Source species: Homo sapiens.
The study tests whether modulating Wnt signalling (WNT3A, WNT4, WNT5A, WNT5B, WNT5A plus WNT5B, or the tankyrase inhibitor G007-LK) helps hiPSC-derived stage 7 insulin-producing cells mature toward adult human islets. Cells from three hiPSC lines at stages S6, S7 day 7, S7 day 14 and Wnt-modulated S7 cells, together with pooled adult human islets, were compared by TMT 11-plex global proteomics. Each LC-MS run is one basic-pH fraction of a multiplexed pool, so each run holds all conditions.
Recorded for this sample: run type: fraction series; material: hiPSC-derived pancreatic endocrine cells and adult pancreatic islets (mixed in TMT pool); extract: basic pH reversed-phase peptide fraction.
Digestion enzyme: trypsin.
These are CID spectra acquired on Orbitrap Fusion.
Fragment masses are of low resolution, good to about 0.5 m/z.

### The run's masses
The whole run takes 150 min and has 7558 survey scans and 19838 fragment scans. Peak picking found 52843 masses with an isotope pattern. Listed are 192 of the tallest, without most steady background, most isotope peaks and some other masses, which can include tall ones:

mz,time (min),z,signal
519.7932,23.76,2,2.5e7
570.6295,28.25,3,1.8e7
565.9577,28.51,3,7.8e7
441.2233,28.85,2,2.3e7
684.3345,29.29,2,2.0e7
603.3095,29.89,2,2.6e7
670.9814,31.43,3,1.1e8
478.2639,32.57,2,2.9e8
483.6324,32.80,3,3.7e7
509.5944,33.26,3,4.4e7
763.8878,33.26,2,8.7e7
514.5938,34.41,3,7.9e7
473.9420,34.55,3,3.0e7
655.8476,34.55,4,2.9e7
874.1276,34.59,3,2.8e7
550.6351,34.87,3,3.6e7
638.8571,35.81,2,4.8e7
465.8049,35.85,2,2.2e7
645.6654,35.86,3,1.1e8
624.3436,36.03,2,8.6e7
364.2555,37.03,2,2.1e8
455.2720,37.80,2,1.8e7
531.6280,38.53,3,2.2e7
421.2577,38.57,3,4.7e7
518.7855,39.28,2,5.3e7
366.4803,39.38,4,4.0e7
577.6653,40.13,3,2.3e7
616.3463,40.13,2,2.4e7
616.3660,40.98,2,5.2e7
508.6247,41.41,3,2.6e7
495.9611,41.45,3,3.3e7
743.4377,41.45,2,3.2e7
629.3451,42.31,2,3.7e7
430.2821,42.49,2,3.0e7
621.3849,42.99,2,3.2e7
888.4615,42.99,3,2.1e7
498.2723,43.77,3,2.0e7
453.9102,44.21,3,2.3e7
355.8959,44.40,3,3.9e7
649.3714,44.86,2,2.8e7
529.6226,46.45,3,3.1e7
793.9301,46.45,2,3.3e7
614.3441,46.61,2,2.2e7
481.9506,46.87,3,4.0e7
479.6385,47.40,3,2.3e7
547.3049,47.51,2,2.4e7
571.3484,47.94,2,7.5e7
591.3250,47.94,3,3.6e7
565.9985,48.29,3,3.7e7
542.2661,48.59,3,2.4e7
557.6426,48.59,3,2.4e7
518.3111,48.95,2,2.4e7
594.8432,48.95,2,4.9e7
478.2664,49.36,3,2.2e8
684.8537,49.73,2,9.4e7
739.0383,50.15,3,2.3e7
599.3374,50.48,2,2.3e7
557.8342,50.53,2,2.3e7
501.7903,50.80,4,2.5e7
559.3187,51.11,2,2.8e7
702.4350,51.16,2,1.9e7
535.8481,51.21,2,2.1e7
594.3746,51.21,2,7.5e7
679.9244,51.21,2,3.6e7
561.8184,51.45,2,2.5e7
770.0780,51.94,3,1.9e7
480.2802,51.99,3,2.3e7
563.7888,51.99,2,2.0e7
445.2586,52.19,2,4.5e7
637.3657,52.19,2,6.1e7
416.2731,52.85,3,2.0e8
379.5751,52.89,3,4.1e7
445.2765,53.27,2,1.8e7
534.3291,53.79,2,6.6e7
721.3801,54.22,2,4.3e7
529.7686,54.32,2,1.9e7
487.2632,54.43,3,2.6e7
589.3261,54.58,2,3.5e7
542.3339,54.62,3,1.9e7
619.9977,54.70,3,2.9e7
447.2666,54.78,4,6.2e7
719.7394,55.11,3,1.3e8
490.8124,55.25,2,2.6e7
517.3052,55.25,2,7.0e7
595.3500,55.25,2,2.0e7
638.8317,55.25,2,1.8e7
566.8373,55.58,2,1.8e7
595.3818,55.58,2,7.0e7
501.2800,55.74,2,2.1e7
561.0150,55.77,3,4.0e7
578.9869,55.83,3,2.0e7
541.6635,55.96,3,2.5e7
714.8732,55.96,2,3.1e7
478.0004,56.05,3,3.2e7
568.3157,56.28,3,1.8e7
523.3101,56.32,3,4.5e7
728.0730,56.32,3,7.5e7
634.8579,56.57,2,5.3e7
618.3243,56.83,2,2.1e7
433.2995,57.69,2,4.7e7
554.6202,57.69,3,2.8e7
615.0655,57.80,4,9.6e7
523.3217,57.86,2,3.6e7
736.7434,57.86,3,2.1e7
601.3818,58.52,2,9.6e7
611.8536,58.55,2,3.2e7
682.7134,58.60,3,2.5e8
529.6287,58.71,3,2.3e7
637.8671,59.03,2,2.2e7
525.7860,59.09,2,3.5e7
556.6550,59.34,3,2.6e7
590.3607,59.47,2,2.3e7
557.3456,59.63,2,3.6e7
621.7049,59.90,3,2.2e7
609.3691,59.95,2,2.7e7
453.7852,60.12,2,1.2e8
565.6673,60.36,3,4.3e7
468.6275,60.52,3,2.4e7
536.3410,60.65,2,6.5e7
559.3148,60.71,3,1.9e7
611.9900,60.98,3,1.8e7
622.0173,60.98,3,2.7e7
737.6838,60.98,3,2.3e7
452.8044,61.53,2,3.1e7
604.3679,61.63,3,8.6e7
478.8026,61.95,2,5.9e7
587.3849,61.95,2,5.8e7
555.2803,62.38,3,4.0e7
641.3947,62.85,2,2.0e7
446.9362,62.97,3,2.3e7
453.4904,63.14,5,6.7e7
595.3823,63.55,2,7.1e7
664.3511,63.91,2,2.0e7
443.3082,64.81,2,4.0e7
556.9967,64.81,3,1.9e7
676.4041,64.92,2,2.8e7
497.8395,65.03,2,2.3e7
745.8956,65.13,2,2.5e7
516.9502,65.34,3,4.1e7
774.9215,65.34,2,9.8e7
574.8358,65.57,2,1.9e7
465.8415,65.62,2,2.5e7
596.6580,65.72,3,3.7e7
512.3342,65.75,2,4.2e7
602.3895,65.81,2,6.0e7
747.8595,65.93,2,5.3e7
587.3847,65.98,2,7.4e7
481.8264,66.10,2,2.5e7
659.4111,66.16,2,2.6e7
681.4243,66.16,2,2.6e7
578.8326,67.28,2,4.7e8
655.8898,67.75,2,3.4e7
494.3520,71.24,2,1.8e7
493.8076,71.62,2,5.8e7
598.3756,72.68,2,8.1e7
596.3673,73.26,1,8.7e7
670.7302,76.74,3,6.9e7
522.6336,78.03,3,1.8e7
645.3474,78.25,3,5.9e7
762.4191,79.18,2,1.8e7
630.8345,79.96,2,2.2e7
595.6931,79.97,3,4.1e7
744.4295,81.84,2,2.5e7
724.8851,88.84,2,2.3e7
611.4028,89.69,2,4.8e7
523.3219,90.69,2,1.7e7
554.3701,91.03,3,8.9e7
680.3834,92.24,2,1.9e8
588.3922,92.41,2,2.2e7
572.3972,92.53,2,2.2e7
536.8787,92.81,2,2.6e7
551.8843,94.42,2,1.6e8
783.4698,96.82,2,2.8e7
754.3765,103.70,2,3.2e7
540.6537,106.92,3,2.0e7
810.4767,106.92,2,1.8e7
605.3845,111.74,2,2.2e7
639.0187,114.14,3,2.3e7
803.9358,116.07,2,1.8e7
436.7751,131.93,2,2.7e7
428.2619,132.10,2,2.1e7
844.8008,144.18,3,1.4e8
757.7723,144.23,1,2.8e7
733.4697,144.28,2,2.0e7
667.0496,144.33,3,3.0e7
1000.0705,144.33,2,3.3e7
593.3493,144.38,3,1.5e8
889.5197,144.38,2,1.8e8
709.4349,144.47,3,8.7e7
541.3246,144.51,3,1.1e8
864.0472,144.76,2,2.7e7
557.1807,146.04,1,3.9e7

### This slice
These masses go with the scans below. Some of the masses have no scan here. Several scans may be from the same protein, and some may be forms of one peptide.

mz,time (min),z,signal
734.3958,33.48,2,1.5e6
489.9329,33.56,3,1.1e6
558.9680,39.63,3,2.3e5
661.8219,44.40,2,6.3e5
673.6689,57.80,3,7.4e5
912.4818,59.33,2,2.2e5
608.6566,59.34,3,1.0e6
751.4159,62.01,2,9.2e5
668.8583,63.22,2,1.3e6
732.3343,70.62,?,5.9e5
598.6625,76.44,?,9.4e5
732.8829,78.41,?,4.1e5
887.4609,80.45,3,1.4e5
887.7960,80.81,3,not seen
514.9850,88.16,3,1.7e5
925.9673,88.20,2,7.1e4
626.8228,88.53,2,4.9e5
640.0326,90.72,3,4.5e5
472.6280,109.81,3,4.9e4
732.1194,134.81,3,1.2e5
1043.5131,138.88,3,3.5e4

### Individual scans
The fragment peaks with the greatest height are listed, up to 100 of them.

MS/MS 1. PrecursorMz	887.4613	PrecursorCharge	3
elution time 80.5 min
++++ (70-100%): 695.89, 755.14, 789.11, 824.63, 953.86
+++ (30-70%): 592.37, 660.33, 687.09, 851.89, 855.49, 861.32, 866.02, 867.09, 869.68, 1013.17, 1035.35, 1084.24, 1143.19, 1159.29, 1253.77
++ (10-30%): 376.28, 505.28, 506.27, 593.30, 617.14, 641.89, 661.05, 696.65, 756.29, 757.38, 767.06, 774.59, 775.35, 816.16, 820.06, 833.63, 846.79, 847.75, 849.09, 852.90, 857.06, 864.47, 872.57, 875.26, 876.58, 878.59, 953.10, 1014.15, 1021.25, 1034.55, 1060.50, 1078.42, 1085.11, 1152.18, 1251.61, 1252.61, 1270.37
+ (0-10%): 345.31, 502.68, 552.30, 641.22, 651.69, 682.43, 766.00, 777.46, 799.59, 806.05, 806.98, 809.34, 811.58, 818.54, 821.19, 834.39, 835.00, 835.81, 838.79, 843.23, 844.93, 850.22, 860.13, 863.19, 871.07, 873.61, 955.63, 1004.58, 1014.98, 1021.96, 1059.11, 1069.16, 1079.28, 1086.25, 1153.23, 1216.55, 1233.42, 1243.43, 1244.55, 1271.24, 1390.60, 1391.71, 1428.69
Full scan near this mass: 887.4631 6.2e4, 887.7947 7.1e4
Best match: (+229.16)-DK(+229.16)ATQTESAWAEEYSEK(+229.16) (prob. 99%)
Peak annotations: 376.28 is y1 | 505.28 is y2 | 552.30 is b6(2+) | 592.37 is y3 | 593.30 is y3 M+1 | 660.33 is b8(2+) | 695.89 is b9(2+) | 755.14 is y4 | 756.29 is y4 M+1 | 789.11 is b10(2+) | 824.63 is b11(2+) | 953.86 is b13(2+) | 1013.17 is y6 | 1014.15 is y6 M+1 | 1035.35 is b14(2+) | 1078.42 is b15(2+) | 1084.24 is y7 | 1085.11 is y7 M+1 | 1143.19 is b16(2+) | 1270.37 is y8 | 1271.24 is y8 M+1 | 1390.60 is b9 | 1391.71 is b9 M+1

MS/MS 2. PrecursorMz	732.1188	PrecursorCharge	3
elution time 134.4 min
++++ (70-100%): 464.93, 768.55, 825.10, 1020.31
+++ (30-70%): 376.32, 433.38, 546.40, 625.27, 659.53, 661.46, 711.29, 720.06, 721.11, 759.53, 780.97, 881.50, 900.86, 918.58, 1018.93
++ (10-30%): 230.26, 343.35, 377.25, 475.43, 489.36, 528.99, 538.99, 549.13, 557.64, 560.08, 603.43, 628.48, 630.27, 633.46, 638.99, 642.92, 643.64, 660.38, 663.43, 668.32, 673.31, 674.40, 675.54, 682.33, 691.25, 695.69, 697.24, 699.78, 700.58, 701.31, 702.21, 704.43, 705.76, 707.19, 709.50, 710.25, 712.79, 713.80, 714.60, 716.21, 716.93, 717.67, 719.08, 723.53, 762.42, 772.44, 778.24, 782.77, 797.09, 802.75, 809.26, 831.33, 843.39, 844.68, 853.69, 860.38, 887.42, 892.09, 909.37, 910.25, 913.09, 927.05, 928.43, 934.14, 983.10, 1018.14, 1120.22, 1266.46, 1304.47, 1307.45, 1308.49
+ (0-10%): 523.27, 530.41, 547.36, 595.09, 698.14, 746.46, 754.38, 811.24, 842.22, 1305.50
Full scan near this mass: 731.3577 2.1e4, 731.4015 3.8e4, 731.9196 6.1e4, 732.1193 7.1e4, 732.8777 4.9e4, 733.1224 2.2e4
Best match: (+229.16)-LLK(+229.16)DQGYSTALIGK(+229.16) (prob. 99%)
Peak annotations: 343.35 is b1 | 376.32 is y1 | 377.25 is y1 M+1 | 433.38 is y2 | 464.93 is b4(2+) | 528.99 is b5(2+) | 546.40 is y3 | 547.36 is y3 M+1 | 557.64 is b6(2+) | 638.99 is b7(2+) | 659.53 is y4 | 660.38 is y4 M+1 | 759.53 is b10-18(2+) | 768.55 is b10(2+) | 825.10 is b11(2+) | 881.50 is b12(2+) | 910.25 is b13(2+) | 918.58 is y7 | 927.05 is y13(2+)

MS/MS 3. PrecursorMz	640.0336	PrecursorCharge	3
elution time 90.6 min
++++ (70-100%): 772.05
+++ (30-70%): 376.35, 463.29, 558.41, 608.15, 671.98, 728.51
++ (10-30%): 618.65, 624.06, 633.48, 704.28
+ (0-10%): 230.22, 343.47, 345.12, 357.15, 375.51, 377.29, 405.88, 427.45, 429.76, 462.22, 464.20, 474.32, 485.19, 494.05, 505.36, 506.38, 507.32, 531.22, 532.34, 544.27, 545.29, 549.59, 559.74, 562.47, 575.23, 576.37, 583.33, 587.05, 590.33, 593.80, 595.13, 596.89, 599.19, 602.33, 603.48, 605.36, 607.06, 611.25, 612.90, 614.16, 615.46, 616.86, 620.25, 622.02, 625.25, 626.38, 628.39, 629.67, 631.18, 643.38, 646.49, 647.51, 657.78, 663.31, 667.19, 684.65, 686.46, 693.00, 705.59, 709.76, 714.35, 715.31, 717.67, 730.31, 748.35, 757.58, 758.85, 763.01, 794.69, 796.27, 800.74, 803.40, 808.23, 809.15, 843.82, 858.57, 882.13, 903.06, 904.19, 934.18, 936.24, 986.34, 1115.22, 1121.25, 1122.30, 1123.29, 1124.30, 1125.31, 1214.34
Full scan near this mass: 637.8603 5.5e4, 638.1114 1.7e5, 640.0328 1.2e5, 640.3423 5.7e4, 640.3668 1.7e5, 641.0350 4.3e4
Best match: (+229.16)-LMQQQQEVAGLSK(+229.16) (prob. 99%)
Peak annotations: 376.35 is y1 | 377.29 is y1 M+1 | 463.29 is y2 | 464.20 is y2 M+1 | 558.41 is b7(2+) | 576.37 is y3 | 602.33 is b3 | 603.48 is b3 M+1 | 608.15 is b8(2+) | 615.46 is y4-18 | 633.48 is y4 | 643.38 is b9(2+) | 671.98 is b10(2+) | 686.46 is y5-18 | 704.28 is y5 | 728.51 is b11(2+) | 730.31 is b4 | 772.05 is b12(2+) | 858.57 is b5

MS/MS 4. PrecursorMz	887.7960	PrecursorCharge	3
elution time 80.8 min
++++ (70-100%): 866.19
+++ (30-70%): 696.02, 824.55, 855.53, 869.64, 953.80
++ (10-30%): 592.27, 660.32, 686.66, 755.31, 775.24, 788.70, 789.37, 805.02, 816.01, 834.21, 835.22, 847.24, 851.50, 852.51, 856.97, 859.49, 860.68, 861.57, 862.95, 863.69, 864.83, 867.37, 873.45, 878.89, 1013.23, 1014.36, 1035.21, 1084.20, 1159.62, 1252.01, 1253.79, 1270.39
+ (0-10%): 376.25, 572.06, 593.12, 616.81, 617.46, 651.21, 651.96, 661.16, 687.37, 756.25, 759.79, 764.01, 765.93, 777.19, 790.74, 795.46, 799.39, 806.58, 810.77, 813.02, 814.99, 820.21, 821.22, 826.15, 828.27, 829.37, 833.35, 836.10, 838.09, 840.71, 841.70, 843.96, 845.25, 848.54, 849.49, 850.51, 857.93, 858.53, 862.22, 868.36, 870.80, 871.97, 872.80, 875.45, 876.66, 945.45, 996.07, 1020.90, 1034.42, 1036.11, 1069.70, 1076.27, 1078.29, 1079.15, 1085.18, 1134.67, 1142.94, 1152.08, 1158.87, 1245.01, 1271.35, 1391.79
Best match: (+229.16)-DK(+229.16)ATQTESAWAEEYSEK(+229.16) with an M+1 precursor (prob. 99%)
Peak annotations: 376.25 is y1 | 592.27 is y3 | 593.12 is y3 M+1 | 660.32 is b8(2+) | 696.02 is b9(2+) | 755.31 is y4 | 756.25 is y4 M+1 | 788.70 is b10(2+) | 824.55 is b11(2+) | 953.80 is b13(2+) | 1013.23 is y6 | 1014.36 is y6 M+1 | 1035.21 is b14(2+) | 1078.29 is b15(2+) | 1084.20 is y7 | 1085.18 is y7 M+1 | 1142.94 is b16(2+) | 1158.87 is y16(2+) | 1270.39 is y8 | 1271.35 is y8 M+1

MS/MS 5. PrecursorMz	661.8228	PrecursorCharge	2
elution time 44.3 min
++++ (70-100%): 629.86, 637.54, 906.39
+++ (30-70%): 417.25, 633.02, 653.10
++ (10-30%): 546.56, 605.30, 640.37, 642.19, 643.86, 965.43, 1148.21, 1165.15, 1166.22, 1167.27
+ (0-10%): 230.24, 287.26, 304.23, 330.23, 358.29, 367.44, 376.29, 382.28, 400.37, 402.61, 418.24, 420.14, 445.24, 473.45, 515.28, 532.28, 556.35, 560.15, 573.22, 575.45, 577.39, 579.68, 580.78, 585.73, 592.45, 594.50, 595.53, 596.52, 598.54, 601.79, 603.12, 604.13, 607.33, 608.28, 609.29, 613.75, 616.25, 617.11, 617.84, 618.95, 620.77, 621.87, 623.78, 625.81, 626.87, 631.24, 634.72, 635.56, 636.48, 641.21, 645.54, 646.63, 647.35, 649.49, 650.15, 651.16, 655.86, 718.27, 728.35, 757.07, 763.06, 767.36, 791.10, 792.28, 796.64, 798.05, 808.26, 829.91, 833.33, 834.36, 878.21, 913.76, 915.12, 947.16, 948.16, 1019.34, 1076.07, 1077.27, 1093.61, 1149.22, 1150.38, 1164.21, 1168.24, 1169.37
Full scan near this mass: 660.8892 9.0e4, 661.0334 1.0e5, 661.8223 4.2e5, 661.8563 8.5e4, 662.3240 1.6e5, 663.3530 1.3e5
Best match: (+229.16)-QSC(+57.02)WDLER (prob. 99%)
Peak annotations: 304.23 is y2 | 330.23 is a1 | 358.29 is b1 | 417.25 is y3 or a2 | 445.24 is b2 | 515.28 is y4-17 | 532.28 is y4 | 577.39 is a3 | 605.30 is b3 | 653.10 is p-18(2+) | 718.27 is y5 | 906.39 is b5 | 965.43 is y7 | 1019.34 is b6

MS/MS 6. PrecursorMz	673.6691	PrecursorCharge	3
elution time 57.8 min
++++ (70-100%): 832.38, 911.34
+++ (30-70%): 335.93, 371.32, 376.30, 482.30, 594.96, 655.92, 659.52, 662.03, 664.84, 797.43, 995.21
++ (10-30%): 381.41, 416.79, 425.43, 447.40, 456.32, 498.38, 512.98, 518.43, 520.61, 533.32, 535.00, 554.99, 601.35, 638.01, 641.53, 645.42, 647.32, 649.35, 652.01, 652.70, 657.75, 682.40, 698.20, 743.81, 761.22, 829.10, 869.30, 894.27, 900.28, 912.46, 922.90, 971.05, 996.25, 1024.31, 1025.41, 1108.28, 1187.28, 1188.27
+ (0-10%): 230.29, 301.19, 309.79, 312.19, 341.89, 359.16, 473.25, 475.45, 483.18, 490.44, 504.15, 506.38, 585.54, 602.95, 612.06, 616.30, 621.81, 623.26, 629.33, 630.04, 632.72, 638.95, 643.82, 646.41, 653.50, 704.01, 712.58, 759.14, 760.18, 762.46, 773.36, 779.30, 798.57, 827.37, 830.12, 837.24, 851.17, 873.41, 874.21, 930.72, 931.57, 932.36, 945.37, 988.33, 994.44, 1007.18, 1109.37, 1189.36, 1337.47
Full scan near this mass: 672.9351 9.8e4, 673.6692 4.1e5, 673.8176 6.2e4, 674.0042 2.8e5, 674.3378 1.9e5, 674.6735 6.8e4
Best match: (+229.16)-ENQC(+57.02)AYINDSIGLHR (prob. 99%)
Peak annotations: 312.19 is y2 | 359.16 is b1 | 425.43 is y3 | 456.32 is y8(2+) | 473.25 is b2 | 482.30 is y4 | 483.18 is y4 M+1 | 512.98 is y9(2+) | 554.99 is b7(2+) | 601.35 is b3 | 630.04 is y11(2+) | 682.40 is y6 | 704.01 is b10-18(2+) | 761.22 is b4 | 797.43 is y7 | 798.57 is y7 M+1 | 832.38 is b5 | 911.34 is y8 | 912.46 is y8 M+1 | 922.90 is b14(2+) | 995.21 is b6 | 996.25 is b6 M+1 | 1024.31 is y9 | 1025.41 is y9 M+1 | 1108.28 is b7 | 1109.37 is b7 M+1 | 1337.47 is b9

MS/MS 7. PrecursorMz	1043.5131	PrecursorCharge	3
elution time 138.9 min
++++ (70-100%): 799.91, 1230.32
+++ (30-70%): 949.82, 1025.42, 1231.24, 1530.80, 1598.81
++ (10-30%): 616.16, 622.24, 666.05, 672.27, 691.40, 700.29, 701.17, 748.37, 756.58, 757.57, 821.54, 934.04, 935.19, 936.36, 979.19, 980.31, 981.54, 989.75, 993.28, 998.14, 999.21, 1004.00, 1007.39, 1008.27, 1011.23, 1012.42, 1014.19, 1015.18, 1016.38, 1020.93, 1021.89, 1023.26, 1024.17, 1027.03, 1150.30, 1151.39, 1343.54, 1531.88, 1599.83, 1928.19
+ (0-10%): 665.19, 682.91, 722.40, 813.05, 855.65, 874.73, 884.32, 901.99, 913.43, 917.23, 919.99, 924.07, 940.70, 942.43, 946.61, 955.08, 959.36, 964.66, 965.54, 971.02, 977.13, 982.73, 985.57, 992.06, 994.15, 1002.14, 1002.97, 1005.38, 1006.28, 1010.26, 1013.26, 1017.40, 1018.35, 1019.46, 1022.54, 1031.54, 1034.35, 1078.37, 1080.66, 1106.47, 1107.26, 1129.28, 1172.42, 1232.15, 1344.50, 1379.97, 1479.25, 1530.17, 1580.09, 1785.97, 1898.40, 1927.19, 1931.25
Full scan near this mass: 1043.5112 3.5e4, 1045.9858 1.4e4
Best match: (+229.16)-DC(+57.02)PVSNINNSSIPSALPEPMTASEAAAR (prob. 90%)
Peak annotations: 672.27 is y13(2+) | 701.17 is b4 | 799.91 is y16(2+) | 884.32 is b6-18 or b15-18(2+) | 949.82 is b16(2+) | 1129.28 is b8 | 1230.32 is y12 | 1231.24 is y12 M+1 | 1343.54 is y13 | 1344.50 is y13 M+1 | 1530.80 is b12 | 1531.88 is b12 M+1 | 1598.81 is y16 | 1599.83 is y16 M+1 | 1785.97 is b15

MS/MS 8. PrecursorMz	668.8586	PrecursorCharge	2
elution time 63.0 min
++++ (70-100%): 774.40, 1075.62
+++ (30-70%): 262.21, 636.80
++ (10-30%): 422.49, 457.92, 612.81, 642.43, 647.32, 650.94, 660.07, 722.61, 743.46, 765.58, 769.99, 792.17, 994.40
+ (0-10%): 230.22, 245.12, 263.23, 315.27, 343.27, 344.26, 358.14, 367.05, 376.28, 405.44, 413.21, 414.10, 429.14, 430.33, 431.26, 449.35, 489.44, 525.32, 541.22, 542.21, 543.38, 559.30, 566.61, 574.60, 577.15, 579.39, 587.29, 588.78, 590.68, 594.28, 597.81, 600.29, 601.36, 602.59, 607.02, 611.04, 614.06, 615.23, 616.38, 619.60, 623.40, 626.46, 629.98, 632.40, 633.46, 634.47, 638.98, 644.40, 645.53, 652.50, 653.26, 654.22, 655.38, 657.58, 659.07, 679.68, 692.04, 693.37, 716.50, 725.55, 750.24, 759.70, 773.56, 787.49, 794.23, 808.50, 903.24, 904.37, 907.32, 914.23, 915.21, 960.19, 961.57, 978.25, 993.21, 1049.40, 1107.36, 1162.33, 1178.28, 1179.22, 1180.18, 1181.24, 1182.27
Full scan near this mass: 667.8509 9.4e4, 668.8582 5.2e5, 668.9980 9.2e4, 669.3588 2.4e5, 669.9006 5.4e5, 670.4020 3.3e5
Best match: (+229.16)-LSLTVC(+57.02)GDSR (prob. 99%)
Peak annotations: 245.12 is y2-17 | 262.21 is y2 | 315.27 is a1 | 343.27 is b1 | 430.33 is b2 | 431.26 is b2 M+1 | 525.32 is b3-18 | 543.38 is b3 | 594.28 is y5 | 616.38 is a4 | 626.46 is b4-18 | 644.40 is b4 | 645.53 is b4 M+1 | 660.07 is p-18(2+) | 693.37 is y6 | 725.55 is b5-18 | 743.46 is b5 | 994.40 is y9 | 1075.62 is b8

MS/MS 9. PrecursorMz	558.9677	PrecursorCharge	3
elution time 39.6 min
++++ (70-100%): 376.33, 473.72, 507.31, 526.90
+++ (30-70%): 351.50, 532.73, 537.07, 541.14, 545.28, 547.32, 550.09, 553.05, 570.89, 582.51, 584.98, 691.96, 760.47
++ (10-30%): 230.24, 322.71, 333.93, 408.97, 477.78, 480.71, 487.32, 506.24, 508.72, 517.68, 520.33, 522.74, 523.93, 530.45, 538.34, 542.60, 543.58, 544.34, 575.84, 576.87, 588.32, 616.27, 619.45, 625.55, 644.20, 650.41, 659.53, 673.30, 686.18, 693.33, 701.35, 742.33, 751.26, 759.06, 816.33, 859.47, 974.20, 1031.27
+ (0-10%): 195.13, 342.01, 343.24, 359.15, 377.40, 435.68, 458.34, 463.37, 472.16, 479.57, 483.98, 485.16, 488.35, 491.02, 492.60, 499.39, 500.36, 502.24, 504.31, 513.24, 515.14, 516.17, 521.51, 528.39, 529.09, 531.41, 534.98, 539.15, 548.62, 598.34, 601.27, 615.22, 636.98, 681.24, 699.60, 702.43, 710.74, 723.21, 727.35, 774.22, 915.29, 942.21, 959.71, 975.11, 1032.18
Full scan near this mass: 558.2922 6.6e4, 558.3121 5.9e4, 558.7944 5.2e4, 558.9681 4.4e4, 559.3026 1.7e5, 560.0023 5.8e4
Best match: (+229.16)-EGTVGSVDGHMK(+229.16) (prob. 99%)
Peak annotations: 322.71 is y3(2+) | 351.50 is y4(2+) | 376.33 is y1 | 377.40 is y1 M+1 | 408.97 is y5(2+) | 458.34 is y6(2+) | 507.31 is y2 | 530.45 is y8(2+) | 553.05 is p-18(3+) | 575.84 is b10-18(2+) | 584.98 is b10(2+) | 598.34 is b4-18 | 616.27 is b4 | 644.20 is y3 | 673.30 is b5 | 701.35 is y4 | 702.43 is y4 M+1 | 760.47 is b6 | 816.33 is y5 | 859.47 is b7

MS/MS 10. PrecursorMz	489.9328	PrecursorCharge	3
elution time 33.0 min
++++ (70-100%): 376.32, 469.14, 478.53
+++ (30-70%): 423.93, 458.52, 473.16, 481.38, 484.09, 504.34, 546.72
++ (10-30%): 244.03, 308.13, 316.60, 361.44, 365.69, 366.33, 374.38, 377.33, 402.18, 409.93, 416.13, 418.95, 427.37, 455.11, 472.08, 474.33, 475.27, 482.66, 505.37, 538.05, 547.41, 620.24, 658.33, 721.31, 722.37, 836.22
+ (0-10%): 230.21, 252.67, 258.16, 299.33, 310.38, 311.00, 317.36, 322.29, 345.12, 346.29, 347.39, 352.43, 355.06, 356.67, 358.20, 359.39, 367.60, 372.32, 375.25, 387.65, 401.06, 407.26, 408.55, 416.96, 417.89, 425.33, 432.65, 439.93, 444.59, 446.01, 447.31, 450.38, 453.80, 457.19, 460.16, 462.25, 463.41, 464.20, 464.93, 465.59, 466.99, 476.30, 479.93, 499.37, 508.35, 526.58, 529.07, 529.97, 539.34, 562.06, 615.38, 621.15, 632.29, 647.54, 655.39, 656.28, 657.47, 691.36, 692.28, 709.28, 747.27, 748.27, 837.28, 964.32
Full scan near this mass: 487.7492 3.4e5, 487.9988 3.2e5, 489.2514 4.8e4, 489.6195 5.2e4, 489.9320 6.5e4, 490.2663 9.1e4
Best match: (+229.16)-DQFTDQQK(+229.16) (prob. 99%)
Peak annotations: 316.60 is y3(2+) | 345.12 is b1 | 358.20 is y1-18 | 361.44 is b4(2+) | 374.38 is y4(2+) | 376.32 is y1 | 377.33 is y1 M+1 | 418.95 is b5(2+) | 455.11 is b2-18 | 473.16 is b2 | 474.33 is b2 M+1 | 482.66 is b6(2+) | 484.09 is p-18(3+) | 504.34 is y2 | 505.37 is y2 M+1 | 546.72 is b7(2+) | 620.24 is b3 | 632.29 is y3 | 721.31 is b4 | 747.27 is y4 | 748.27 is y4 M+1 | 836.22 is b5 | 964.32 is b6

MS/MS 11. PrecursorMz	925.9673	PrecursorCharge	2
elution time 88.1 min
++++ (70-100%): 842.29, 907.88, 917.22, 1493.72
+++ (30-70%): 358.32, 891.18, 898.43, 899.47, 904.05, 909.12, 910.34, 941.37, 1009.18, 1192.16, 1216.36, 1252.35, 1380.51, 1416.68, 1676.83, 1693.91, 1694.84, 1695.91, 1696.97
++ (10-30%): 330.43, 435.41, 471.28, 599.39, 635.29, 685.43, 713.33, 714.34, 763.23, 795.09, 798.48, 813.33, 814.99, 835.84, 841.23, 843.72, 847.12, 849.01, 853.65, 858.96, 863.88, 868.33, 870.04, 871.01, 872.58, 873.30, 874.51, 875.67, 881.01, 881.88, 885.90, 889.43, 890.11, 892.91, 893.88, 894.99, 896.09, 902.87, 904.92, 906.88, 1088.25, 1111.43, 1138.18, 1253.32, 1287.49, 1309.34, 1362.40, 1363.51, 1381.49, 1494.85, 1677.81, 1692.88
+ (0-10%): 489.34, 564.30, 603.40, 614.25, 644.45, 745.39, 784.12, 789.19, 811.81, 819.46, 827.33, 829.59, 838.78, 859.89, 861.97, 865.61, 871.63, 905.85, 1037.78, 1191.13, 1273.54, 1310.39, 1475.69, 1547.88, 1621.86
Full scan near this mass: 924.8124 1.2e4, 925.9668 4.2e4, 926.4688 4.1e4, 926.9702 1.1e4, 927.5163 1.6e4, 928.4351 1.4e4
Best match: (+229.16)-QLQNEVFQAEMER (prob. 99%)
Peak annotations: 358.32 is b1 | 471.28 is b2 | 564.30 is y4 | 599.39 is b3 | 635.29 is y5 | 685.43 is a4 | 713.33 is b4 | 714.34 is b4 M+1 | 763.23 is y6 | 842.29 is b5 | 910.34 is y7 | 917.22 is p-18(2+) | 941.37 is b6 | 1009.18 is y8 | 1216.36 is b8 | 1252.35 is y10 | 1253.32 is y10 M+1 | 1287.49 is b9 | 1363.51 is y11-17 | 1380.51 is y11 | 1381.49 is y11 M+1 | 1416.68 is b10 | 1493.72 is y12 | 1494.85 is y12 M+1 | 1676.83 is b12 | 1677.81 is b12 M+1

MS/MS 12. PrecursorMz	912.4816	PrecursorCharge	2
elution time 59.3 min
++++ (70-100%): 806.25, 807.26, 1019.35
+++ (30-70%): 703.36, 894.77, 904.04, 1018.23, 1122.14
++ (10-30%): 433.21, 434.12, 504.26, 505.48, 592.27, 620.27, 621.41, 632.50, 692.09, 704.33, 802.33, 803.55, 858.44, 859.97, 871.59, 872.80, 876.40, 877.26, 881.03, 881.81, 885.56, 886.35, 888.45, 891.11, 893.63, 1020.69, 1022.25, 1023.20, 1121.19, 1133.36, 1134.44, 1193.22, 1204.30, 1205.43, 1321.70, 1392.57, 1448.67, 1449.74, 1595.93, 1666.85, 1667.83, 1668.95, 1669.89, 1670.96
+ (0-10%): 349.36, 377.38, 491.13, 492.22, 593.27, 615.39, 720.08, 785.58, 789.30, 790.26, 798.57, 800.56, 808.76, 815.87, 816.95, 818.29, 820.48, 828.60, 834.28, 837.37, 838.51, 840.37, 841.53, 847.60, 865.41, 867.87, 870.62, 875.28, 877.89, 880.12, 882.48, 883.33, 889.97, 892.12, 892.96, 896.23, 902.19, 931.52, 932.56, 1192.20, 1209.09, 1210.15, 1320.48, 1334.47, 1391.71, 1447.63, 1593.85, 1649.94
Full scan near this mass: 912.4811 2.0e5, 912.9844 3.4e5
Best match: (+229.16)-FNEADSEVAQAGK(+229.16) (prob. 99%)
Peak annotations: 433.21 is y2 | 491.13 is b2 | 504.26 is y3 | 592.27 is a3 | 620.27 is b3 | 621.41 is b3 M+1 | 632.50 is y4 | 703.36 is y5 | 789.30 is b5-17 | 802.33 is y6 | 806.25 is b5 | 875.28 is b6-18 | 876.40 is b6-17 | 931.52 is y7 | 1018.23 is y8 | 1022.25 is b7 | 1133.36 is y9 | 1204.30 is y10 | 1320.48 is b10 | 1391.71 is b11 | 1447.63 is y12 | 1448.67 is b12 | 1449.74 is b12 M+1

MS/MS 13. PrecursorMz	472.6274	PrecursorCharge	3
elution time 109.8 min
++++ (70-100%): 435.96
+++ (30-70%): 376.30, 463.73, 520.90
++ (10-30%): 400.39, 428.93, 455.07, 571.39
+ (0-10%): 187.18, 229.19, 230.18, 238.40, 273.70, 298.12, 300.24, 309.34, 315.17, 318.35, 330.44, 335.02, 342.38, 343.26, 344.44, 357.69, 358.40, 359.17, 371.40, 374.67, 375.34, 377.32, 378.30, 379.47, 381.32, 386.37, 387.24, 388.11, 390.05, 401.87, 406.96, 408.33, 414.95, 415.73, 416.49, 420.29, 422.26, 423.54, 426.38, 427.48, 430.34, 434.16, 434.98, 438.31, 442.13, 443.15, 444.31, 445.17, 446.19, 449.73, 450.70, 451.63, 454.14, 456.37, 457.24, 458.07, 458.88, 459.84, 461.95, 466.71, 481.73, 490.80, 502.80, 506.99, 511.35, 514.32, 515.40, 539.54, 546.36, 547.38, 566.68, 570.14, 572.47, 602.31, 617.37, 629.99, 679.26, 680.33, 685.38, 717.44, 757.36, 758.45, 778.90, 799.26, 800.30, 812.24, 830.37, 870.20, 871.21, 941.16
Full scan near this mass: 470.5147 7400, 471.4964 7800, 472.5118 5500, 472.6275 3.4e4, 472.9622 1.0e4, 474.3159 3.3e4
Best match: (+229.16)-EVIPMAAVK(+229.16) (prob. 99%)
Peak annotations: 309.34 is y4(2+) | 376.30 is y1 | 377.32 is y1 M+1 | 400.39 is b5(2+) | 423.54 is y6(2+) | 435.96 is b6(2+) | 520.90 is b8(2+) | 546.36 is y3 | 547.38 is y3 M+1 | 571.39 is b3 | 572.47 is b3 M+1 | 617.37 is y4 | 799.26 is b5 | 800.30 is b5 M+1

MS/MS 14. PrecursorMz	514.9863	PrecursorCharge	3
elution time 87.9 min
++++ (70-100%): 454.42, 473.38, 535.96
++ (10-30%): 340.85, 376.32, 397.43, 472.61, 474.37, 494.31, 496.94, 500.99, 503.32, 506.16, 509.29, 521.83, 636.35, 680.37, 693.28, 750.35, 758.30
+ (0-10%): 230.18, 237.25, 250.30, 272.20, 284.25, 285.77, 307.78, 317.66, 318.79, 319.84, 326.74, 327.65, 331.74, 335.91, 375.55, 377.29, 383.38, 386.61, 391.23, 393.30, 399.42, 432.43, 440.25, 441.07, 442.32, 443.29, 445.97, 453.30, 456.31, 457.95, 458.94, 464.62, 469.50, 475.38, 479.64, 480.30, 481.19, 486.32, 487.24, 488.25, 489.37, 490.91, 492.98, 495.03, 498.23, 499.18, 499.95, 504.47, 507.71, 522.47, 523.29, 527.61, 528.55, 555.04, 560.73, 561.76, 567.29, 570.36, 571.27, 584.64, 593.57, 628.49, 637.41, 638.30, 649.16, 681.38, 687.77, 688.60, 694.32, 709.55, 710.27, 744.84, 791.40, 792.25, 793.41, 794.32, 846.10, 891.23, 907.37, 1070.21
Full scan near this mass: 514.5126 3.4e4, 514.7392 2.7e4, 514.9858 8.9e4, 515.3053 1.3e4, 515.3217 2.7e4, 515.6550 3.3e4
Best match: (+229.16)-LHSIINYPK(+229.16) (prob. 99%)
Peak annotations: 237.25 is y2(2+) | 340.85 is b4(2+) | 376.32 is y1 | 377.29 is y1 M+1 | 397.43 is b5(2+) | 432.43 is y5(2+) | 454.42 is b6(2+) | 473.38 is y2 | 474.37 is y2 M+1 | 480.30 is b2 | 509.29 is p-18(3+) | 535.96 is b7(2+) | 567.29 is b3 | 636.35 is y3 | 637.41 is y3 M+1 | 680.37 is b4 | 681.38 is b4 M+1 | 750.35 is y4 | 793.41 is b5 | 794.32 is b5 M+1

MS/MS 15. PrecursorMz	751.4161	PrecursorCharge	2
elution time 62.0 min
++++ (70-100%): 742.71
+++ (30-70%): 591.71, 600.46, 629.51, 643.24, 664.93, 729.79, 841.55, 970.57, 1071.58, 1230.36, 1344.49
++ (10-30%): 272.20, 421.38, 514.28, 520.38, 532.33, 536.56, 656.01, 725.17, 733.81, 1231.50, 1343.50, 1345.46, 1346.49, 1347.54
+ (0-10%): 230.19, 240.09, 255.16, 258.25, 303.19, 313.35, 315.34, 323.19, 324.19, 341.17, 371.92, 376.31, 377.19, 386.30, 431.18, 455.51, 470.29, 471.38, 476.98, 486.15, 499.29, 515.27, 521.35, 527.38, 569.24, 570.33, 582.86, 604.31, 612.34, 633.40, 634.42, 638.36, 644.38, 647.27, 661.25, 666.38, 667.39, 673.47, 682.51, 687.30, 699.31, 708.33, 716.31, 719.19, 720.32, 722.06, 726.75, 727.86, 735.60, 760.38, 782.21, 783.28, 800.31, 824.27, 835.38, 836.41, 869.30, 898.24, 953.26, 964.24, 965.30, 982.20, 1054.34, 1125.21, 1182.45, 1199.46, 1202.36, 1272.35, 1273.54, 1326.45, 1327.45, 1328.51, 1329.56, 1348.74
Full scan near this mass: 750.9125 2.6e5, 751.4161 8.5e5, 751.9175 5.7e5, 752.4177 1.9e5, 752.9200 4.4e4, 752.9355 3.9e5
Best match: (+42.01)-MEQTEVLK(+229.16)PR (prob. 99%)
Peak annotations: 255.16 is y2-17 | 272.20 is y2 | 303.19 is b2 | 421.38 is y5(2+) | 431.18 is b3 | 486.15 is y6(2+) | 514.28 is b4-18 | 532.33 is b4 | 536.56 is y7(2+) | 600.46 is y8(2+) | 629.51 is y3 | 643.24 is b5-18 | 644.38 is b5-18 M+1 | 661.25 is b5 | 664.93 is y9(2+) | 742.71 is p-18(2+) | 760.38 is b6 | 841.55 is y5 | 970.57 is y6 | 1071.58 is y7

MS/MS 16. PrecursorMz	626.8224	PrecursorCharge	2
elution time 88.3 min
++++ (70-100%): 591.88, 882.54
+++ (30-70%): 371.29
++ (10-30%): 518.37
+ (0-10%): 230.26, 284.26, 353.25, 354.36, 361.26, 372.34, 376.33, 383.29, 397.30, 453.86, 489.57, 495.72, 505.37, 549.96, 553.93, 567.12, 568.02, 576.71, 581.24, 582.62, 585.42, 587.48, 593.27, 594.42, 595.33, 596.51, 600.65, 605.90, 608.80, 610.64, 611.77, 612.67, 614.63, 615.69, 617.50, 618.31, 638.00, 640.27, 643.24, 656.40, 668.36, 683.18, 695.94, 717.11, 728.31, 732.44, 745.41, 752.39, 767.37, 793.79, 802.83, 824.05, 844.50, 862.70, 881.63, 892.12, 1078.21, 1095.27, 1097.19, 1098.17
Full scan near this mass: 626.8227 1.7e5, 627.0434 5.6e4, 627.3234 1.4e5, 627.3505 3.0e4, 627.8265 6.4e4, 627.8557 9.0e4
Best match: (+229.16)-MC(+57.02)FVDPVR (prob. 99%)
Peak annotations: 353.25 is y3-18 | 354.36 is y3-17 | 371.29 is y3 | 372.34 is y3 M+1 | 668.36 is b3 | 767.37 is b4 | 882.54 is b5

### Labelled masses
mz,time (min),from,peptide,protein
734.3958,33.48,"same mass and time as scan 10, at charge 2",(+229.16)-DQFTDQQK(+229.16),MYO1B
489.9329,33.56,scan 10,(+229.16)-DQFTDQQK(+229.16),MYO1B
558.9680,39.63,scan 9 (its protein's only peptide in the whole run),(+229.16)-EGTVGSVDGHMK(+229.16),POLR3F (rests on one peptide)
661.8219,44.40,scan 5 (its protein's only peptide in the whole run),(+229.16)-QSC(+57.02)WDLER,GOLGA3 (rests on one peptide)
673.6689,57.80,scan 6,(+229.16)-ENQC(+57.02)AYINDSIGLHR,CDO1
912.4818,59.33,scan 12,(+229.16)-FNEADSEVAQAGK(+229.16),a variant or close relative of TRIM33
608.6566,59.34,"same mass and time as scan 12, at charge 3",(+229.16)-FNEADSEVAQAGK(+229.16),a variant or close relative of TRIM33
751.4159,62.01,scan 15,(+42.01)-MEQTEVLK(+229.16)PR,CDO1
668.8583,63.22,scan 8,(+229.16)-LSLTVC(+57.02)GDSR,GPC2
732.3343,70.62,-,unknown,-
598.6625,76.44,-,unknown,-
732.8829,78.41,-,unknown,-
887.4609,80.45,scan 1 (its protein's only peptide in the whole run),(+229.16)-DK(+229.16)ATQTESAWAEEYSEK(+229.16),FAM117B (rests on one peptide)
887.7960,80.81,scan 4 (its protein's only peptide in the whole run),(+229.16)-DK(+229.16)ATQTESAWAEEYSEK(+229.16) with an M+1 precursor,FAM117B (rests on one peptide)
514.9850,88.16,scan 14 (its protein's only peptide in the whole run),(+229.16)-LHSIINYPK(+229.16),ARSK (rests on one peptide)
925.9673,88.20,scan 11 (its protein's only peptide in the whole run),(+229.16)-QLQNEVFQAEMER,KIAA1549 (rests on one peptide)
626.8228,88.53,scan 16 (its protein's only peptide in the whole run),(+229.16)-MC(+57.02)FVDPVR,ZFYVE21 (rests on one peptide)
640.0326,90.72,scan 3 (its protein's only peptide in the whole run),(+229.16)-LMQQQQEVAGLSK(+229.16),TRIM24 (rests on one peptide)
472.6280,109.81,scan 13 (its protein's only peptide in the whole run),(+229.16)-EVIPMAAVK(+229.16),BCL2L1 (rests on one peptide)
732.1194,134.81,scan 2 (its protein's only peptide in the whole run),(+229.16)-LLK(+229.16)DQGYSTALIGK(+229.16),STS (rests on one peptide)
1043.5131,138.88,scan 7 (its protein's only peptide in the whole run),(+229.16)-DC(+57.02)PVSNINNSSIPSALPEPMTASEAAAR,BMP2K (rests on one peptide)

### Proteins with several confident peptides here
- Scans 6 and 15: 2 peptides of Cysteine dioxygenase type 1 (CDO1, Q16878). These scans cover residues 1-10 and 127-141 of its 200 residues.